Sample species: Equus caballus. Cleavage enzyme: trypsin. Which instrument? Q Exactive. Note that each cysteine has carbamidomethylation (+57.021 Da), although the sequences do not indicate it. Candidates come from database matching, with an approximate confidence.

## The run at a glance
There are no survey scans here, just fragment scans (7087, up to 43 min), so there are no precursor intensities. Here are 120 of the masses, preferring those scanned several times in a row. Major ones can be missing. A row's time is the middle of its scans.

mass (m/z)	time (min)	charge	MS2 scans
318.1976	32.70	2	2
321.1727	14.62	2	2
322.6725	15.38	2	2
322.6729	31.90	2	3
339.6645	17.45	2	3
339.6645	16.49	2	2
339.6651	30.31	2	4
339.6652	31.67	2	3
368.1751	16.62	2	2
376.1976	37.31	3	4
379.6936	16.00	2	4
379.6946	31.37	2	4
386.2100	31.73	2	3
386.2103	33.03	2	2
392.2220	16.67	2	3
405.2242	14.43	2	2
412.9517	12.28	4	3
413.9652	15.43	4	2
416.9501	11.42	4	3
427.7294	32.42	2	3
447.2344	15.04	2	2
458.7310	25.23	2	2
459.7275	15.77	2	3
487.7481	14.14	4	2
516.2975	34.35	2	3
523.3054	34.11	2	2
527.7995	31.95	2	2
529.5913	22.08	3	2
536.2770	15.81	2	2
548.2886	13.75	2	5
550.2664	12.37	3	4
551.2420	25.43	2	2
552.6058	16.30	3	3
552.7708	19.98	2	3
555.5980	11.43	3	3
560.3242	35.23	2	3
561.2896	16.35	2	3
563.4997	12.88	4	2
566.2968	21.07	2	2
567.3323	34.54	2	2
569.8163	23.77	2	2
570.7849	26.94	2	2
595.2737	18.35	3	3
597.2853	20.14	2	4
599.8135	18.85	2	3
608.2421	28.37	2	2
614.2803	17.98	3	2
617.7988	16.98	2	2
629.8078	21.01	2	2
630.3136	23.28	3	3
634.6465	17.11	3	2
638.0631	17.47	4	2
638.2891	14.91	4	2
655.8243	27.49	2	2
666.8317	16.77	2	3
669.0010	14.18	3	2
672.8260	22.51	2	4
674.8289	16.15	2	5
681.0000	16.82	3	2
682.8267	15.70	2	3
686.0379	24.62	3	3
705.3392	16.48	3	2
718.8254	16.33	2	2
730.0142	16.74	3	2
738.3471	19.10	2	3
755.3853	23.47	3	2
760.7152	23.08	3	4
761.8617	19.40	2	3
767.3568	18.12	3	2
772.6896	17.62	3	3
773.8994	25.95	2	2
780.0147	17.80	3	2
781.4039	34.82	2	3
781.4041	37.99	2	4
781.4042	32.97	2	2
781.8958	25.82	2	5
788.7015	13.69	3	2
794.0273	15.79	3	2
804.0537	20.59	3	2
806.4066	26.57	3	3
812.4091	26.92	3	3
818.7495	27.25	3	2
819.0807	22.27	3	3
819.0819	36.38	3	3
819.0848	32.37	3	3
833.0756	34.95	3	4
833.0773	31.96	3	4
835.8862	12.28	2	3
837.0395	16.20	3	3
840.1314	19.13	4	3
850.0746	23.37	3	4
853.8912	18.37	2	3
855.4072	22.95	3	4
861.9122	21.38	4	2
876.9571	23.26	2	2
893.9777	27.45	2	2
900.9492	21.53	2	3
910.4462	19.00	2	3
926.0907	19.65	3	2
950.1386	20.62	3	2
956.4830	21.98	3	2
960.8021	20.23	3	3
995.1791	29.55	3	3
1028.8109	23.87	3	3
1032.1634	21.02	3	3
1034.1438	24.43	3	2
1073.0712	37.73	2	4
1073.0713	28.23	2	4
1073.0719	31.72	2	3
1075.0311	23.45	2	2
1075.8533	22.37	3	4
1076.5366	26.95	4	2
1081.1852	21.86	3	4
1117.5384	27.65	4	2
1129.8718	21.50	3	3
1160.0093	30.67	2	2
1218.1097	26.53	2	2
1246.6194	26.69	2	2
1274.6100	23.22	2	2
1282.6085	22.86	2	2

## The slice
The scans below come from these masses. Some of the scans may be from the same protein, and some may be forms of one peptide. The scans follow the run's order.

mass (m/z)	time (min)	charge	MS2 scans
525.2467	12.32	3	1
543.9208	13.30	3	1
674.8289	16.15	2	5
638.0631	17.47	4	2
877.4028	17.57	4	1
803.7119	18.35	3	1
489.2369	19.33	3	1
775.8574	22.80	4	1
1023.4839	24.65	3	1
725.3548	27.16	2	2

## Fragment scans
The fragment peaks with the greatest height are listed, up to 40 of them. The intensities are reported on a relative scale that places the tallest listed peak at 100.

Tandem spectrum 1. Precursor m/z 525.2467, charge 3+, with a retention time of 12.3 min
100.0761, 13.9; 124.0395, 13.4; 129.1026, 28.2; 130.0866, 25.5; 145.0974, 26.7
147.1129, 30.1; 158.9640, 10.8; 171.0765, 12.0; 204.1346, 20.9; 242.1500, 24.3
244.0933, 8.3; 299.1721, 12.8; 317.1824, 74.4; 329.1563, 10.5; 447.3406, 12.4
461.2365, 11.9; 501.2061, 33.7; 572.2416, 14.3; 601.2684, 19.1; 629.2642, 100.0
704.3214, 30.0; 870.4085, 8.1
Suggested sequence: GDRGDAGP(+15.99)KGADGSP(+15.99)GK
ID confidence: 70%
Close rivals: anything else (confidence 30%)
Source protein: Collagen type I alpha 1 chain (COL1A1, A0A9L0RB71), if the peptide is right
Peak labels:
mz,ion
147.1129,y1
204.1346,y2
317.1824,y3
461.2365,y5
704.3214,y8
329.1563,b3
501.2061,b5
572.2416,b6
629.2642,b7
870.4085,b9
129.1026,y1-H2O
130.0866,y1-NH3
299.1721,y3-H2O
601.2684,a7
171.0765,internal GP(+15.99)
242.1500,internal P(+15.99)K
244.0933,internal GDA

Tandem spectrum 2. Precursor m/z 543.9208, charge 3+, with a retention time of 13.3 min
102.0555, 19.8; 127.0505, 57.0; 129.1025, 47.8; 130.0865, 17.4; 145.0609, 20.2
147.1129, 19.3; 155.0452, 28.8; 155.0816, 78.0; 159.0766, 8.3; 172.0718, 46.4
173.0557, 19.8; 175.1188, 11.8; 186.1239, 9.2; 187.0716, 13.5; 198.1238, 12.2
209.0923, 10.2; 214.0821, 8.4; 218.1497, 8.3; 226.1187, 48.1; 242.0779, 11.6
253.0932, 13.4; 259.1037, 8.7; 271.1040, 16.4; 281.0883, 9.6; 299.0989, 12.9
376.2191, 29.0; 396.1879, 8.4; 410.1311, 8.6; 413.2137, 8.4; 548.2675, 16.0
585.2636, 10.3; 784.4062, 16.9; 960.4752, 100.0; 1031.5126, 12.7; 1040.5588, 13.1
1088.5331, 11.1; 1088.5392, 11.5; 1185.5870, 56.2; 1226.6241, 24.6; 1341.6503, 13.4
Suggested sequence: GNSGEPGAP(+15.99)GNKGDTGAK
ID confidence: 70%
Close rivals: anything else (confidence 30%)
Source protein: Collagen type I alpha 1 chain (COL1A1, A0A9L0RB71), if the peptide is right
Peak labels:
mz,ion
147.1129,y1
218.1497,y2
376.2191,y4
548.2675,y6
960.4752,y10
1031.5126,y11
1088.5331,y12
1185.5870,y13
172.0718,b2
259.1037,b3
129.1025,y1-H2O
130.0865,y1-NH3
155.0452,b2-NH3
242.0779,b3-NH3
299.0989,b4-NH3
127.0505,internal SG-H2O
145.0609,internal SG
155.0816,internal PG
159.0766,internal TG
173.0557,internal GD
186.1239,internal KG
187.0716,internal GE
226.1187,internal PGA
396.1879,internal PGAP(+15.99)G
413.2137,internal P(+15.99)GNK
585.2636,internal P(+15.99)GNKGD
102.0555,imm(E)

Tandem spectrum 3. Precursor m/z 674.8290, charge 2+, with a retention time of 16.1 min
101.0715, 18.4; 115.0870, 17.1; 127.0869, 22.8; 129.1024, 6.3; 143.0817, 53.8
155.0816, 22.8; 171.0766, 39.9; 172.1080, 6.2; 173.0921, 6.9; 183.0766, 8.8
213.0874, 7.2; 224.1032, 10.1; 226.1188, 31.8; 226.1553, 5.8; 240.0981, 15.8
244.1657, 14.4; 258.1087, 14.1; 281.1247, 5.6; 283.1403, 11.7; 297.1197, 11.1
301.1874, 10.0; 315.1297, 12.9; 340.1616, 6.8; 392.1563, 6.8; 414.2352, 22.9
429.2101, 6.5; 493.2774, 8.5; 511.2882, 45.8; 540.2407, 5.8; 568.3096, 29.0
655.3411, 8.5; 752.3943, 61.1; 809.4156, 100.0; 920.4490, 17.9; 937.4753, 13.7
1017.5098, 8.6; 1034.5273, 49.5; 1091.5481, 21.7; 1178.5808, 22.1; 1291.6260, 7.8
Suggested sequence: GP(+15.99)SGPQGPSGPP(+15.99)GPK
ID confidence: 90%
Close rivals: n/a
Source protein: Collagen type I alpha 1 chain (COL1A1, A0A9L0RB71)
Peak labels:
mz,ion
244.1657,y2
301.1874,y3
414.2352,y4
511.2882,y5
568.3096,y6
655.3411,y7
752.3943,y8
809.4156,y9
937.4753,y10
1034.5273,y11
1091.5481,y12
1178.5808,y13
1291.6260,y14
171.0766,b2
258.1087,b3
315.1297,b4
540.2407,b6
129.1024,y1-H2O
226.1553,y2-H2O
920.4490,y10-NH3
1017.5098,y11-NH3
240.0981,b3-H2O
297.1197,b4-H2O
143.0817,a2
127.0869,internal GP-CO
155.0816,internal GP
226.1188,internal PQ
283.1403,internal GPQ
340.1616,internal GPQG
101.0715,imm(Q)

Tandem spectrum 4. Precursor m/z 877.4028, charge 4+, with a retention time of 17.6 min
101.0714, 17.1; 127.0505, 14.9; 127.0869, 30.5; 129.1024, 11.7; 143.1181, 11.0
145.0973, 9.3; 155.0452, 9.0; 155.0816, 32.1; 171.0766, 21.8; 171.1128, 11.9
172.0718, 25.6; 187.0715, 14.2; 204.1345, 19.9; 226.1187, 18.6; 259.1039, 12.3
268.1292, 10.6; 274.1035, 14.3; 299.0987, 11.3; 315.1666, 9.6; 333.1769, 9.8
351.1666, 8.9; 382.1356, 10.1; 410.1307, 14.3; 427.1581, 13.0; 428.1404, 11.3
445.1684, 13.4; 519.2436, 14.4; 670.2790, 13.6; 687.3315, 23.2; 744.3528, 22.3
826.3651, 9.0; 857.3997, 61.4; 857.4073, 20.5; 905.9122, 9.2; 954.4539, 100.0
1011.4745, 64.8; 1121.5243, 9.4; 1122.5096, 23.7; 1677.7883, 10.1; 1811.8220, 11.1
Suggested sequence: no reliable match

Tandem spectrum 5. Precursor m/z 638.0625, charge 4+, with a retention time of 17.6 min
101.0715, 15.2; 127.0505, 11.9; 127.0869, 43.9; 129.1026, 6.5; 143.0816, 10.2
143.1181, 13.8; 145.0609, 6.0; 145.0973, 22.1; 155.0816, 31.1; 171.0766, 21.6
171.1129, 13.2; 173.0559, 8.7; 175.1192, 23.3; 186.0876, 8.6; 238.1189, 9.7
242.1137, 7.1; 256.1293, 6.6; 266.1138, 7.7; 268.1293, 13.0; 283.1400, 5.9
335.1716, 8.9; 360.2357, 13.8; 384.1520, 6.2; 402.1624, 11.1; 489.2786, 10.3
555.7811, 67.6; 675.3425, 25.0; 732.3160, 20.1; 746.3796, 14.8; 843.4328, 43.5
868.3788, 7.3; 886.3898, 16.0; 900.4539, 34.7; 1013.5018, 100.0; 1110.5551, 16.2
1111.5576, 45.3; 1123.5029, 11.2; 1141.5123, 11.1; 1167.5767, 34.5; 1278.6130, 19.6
Suggested sequence: unidentified

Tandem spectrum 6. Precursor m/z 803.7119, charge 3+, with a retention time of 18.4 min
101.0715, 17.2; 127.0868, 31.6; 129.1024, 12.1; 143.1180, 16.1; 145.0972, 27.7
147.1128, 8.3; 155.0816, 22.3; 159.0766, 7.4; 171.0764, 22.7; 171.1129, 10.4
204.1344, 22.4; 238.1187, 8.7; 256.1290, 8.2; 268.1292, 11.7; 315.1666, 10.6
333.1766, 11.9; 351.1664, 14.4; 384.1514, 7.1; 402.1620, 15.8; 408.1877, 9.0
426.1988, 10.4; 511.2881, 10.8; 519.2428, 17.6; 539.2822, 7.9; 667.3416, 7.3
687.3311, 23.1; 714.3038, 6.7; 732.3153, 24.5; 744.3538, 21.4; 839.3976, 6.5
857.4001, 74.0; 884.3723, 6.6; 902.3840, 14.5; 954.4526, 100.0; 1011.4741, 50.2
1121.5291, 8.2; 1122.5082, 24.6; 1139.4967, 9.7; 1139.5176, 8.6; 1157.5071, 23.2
Suggested sequence: unidentified

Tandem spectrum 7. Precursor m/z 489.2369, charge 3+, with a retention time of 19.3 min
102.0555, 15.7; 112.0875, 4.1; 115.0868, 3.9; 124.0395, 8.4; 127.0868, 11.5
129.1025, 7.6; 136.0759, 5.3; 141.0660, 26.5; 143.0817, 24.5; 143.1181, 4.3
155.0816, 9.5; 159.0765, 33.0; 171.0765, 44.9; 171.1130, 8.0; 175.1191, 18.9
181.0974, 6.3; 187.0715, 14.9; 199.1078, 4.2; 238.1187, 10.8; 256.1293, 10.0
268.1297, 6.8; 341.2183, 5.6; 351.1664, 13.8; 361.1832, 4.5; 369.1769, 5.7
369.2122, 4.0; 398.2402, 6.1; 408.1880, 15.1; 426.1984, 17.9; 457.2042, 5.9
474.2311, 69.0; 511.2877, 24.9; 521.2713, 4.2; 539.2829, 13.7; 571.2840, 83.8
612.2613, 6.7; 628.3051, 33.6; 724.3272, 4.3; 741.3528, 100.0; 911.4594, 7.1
Suggested sequence: GEP(+15.99)GPTGLP(+15.99)GPP(+15.99)GER
ID confidence: 70%
Close rivals: anything else (confidence 30%)
Source protein: Collagen type I alpha 1 chain (COL1A1, A0A9L0RB71), if the peptide is right
Peak labels:
mz,ion
175.1191,y1
361.1832,y3
181.0974,y3^2
474.2311,y4
571.2840,y5
628.3051,y6
741.3528,y7
911.4594,y9
187.0715,b2
612.2613,b7
457.2042,y4-NH3
724.3272,y7-NH3
159.0765,a2
127.0868,internal GP-CO
143.0817,internal P(+15.99)G-CO
143.1181,internal GL-CO
155.0816,internal GP
171.0765,internal P(+15.99)G
171.1130,internal GL
199.1078,internal PT
238.1187,internal GPT-H2O
256.1293,internal GPT
268.1297,internal P(+15.99)GP
369.1769,internal P(+15.99)GPT
369.2122,internal PTGL
426.1984,internal P(+15.99)GPTG
539.2829,internal P(+15.99)GPTGL
102.0555,imm(E)
112.0875,imm(R-NH3)

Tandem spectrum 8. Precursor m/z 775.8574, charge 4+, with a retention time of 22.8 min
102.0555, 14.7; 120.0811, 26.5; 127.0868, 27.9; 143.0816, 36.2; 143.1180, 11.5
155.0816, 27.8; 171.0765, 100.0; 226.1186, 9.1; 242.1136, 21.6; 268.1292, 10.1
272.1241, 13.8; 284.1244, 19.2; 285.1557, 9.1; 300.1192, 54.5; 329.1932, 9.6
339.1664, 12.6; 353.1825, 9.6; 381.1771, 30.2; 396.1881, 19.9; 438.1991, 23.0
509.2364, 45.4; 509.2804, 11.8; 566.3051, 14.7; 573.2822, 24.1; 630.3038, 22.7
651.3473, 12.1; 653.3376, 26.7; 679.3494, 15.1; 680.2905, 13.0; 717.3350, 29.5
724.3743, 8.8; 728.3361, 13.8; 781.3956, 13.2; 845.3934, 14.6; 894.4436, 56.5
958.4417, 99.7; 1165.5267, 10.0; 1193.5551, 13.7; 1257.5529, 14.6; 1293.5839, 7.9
Suggested sequence: GLP(+15.99)GPP(+15.99)GAP(+15.99)GPQGFQGPPGEP(+15.99)GEP(+15.99)GASGPM(+15.99)GPR
ID confidence: 10%
Close rivals: GLP(+15.99)GPP(+15.99)GAPGPQGFQGPP(+15.99)GEP(+15.99)GEP(+15.99)GASGPM(+15.99)GPR (confidence 10%); GLP(+15.99)GPP(+15.99)GAP(+15.99)GPQGFQGPPGEP(+15.99)GEP(+15.99)GASGP(+15.99)MGPR (confidence 10%); anything else (confidence 70%)
Localization is not certain.
Source protein: Collagen type I alpha 1 chain (COL1A1, A0A9L0RB71), if the peptide is right
Peak labels under the best match:
mz,ion
329.1932,y3
573.2822,y5
630.3038,y6
717.3350,y7
845.3934,y9
958.4417,y10
1257.5529,y13
509.2804,y5-CH4SO
566.3051,y6-CH4SO
653.3376,y7-CH4SO
724.3743,y8-CH4SO
781.3956,y9-CH4SO
894.4436,y10-CH4SO
1193.5551,y13-CH4SO
143.1180,a2
242.1136,internal P(+15.99)GA
268.1292,internal P(+15.99)GP
284.1244,internal PGE
300.1192,internal GEP(+15.99)
339.1664,internal PP(+15.99)GA
381.1771,internal P(+15.99)GPP(+15.99)
396.1881,internal P(+15.99)GPQ
438.1991,internal P(+15.99)GPP(+15.99)G
509.2364,internal P(+15.99)GPP(+15.99)GA
102.0555,imm(E)
120.0811,imm(F)

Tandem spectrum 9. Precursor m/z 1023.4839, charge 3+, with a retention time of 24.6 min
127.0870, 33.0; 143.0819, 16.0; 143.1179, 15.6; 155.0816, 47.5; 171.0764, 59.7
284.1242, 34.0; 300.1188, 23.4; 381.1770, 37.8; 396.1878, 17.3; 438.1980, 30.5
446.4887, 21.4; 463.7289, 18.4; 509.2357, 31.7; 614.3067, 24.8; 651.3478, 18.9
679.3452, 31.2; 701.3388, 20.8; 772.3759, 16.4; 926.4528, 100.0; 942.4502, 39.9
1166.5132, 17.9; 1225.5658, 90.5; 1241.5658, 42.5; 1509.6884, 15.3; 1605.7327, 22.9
Suggested sequence: GLP(+15.99)GPP(+15.99)GAP(+15.99)GPQGFQGPPGEP(+15.99)GEPGASGPMGPR
ID confidence: 35%
Close rivals: anything else (confidence 65%)
Source protein: Collagen type I alpha 1 chain (COL1A1, A0A9L0RB71), if the peptide is right
Peak labels:
mz,ion
614.3067,y6
701.3388,y7
772.3759,y8
926.4528,y10
463.7289,y10^2
1225.5658,y13
1605.7327,y17
679.3452,b8
143.1179,a2
651.3478,a8
127.0870,internal GP-CO
143.0819,internal P(+15.99)G-CO
155.0816,internal GP
171.0764,internal P(+15.99)G
284.1242,internal PGE
300.1188,internal GEP(+15.99)
381.1770,internal P(+15.99)GPP(+15.99)
396.1878,internal P(+15.99)GPQ
438.1980,internal P(+15.99)GPP(+15.99)G
509.2357,internal P(+15.99)GPP(+15.99)GA

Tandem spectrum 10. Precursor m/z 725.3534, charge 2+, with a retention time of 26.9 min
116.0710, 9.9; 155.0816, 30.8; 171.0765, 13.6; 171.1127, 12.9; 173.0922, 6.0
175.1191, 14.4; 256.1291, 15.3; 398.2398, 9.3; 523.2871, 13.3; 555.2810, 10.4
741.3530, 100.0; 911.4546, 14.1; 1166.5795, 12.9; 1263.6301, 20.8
Suggested sequence: no confident match

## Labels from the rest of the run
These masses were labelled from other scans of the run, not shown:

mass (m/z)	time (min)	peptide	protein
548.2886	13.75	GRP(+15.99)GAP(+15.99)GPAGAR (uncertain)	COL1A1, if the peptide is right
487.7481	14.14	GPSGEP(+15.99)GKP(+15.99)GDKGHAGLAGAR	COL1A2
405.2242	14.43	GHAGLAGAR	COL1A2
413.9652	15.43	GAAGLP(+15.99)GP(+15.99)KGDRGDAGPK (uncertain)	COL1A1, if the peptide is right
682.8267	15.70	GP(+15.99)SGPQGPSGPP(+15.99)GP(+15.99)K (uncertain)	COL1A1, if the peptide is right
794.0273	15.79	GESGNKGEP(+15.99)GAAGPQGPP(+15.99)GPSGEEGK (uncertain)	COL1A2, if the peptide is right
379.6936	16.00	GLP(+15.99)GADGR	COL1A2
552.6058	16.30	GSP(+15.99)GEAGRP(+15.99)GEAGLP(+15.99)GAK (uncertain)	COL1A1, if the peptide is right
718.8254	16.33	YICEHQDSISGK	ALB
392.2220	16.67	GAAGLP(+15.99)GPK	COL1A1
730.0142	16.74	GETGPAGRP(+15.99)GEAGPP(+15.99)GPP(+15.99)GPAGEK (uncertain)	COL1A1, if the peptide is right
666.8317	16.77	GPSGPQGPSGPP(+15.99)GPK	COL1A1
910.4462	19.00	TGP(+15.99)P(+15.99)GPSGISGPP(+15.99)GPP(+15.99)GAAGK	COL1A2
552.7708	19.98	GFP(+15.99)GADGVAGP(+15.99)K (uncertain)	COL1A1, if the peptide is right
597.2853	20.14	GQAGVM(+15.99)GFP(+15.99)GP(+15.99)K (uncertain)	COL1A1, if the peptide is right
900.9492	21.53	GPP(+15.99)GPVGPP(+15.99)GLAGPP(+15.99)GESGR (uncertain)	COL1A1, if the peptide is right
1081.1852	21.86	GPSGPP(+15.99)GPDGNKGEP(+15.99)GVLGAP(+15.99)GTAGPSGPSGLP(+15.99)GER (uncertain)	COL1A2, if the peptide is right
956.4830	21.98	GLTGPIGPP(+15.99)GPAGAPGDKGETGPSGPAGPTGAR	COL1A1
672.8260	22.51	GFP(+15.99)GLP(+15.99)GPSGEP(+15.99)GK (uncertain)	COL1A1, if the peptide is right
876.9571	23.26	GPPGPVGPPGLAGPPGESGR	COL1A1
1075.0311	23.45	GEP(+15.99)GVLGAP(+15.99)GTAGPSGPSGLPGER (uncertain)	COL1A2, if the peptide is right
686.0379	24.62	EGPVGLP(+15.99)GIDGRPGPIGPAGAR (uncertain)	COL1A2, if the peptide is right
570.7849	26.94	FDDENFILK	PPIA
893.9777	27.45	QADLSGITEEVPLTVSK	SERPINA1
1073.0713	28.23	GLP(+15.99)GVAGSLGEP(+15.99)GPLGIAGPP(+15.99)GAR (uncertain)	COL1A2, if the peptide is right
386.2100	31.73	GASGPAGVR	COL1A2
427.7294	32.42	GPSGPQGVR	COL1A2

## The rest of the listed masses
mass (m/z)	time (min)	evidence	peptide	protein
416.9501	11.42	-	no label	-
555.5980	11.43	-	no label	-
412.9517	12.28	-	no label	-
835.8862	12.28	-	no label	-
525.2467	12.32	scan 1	GDRGDAGP(+15.99)KGADGSP(+15.99)GK (uncertain)	COL1A1, if the peptide is right
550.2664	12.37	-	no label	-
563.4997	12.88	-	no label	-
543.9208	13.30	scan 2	GNSGEPGAP(+15.99)GNKGDTGAK (uncertain)	COL1A1, if the peptide is right
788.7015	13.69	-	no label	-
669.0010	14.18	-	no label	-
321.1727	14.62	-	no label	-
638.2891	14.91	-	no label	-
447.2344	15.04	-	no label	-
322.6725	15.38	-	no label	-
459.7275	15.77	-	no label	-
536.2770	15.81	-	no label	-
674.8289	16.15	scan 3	GP(+15.99)SGPQGPSGPP(+15.99)GPK	COL1A1
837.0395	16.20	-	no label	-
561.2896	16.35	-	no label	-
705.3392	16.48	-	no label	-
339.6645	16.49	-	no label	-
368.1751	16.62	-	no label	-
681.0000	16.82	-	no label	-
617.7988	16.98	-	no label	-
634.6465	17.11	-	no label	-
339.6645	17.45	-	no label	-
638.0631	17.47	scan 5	no label	-
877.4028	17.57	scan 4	no label	-
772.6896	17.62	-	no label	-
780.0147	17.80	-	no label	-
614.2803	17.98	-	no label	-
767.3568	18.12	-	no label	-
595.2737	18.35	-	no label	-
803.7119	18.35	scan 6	no label	-
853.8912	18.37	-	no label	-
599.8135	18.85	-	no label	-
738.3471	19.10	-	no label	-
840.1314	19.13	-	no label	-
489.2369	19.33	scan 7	GEP(+15.99)GPTGLP(+15.99)GPP(+15.99)GER (uncertain)	COL1A1, if the peptide is right
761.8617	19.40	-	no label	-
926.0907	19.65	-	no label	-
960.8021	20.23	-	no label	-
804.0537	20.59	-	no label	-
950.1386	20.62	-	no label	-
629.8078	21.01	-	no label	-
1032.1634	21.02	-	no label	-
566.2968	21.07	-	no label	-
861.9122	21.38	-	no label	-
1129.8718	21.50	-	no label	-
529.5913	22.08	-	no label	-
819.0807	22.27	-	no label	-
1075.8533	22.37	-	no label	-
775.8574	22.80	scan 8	GLP(+15.99)GPP(+15.99)GAP(+15.99)GPQGFQGPPGEP(+15.99)GEP(+15.99)GASGPM(+15.99)GPR (only a guess)	COL1A1, if the peptide is right
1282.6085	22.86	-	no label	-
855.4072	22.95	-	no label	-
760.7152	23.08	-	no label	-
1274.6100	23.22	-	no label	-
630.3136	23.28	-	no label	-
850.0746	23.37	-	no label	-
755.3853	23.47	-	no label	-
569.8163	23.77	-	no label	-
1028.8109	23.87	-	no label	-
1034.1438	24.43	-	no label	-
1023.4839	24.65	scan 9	GLP(+15.99)GPP(+15.99)GAP(+15.99)GPQGFQGPPGEP(+15.99)GEPGASGPMGPR (only a guess)	COL1A1, if the peptide is right
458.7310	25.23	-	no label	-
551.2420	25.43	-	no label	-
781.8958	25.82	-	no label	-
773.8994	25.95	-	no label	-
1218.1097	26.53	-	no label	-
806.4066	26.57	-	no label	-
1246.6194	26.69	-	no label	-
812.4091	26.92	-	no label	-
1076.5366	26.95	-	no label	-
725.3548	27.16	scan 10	no label	-
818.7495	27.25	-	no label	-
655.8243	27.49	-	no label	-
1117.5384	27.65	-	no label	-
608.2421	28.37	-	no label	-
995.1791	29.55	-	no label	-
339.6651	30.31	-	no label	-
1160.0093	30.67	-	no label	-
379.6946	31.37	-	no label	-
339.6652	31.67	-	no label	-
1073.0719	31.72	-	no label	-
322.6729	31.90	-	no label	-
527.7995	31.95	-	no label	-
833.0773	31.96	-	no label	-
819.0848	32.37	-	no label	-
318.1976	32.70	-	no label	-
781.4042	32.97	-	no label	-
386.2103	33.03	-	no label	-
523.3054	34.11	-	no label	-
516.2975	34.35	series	likely a PEG-type polymer or detergent, in a series with steps of C2H4O	-
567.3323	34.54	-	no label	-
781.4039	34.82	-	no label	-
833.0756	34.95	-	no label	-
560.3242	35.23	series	likely a PEG-type polymer or detergent, in a series with steps of C2H4O	-
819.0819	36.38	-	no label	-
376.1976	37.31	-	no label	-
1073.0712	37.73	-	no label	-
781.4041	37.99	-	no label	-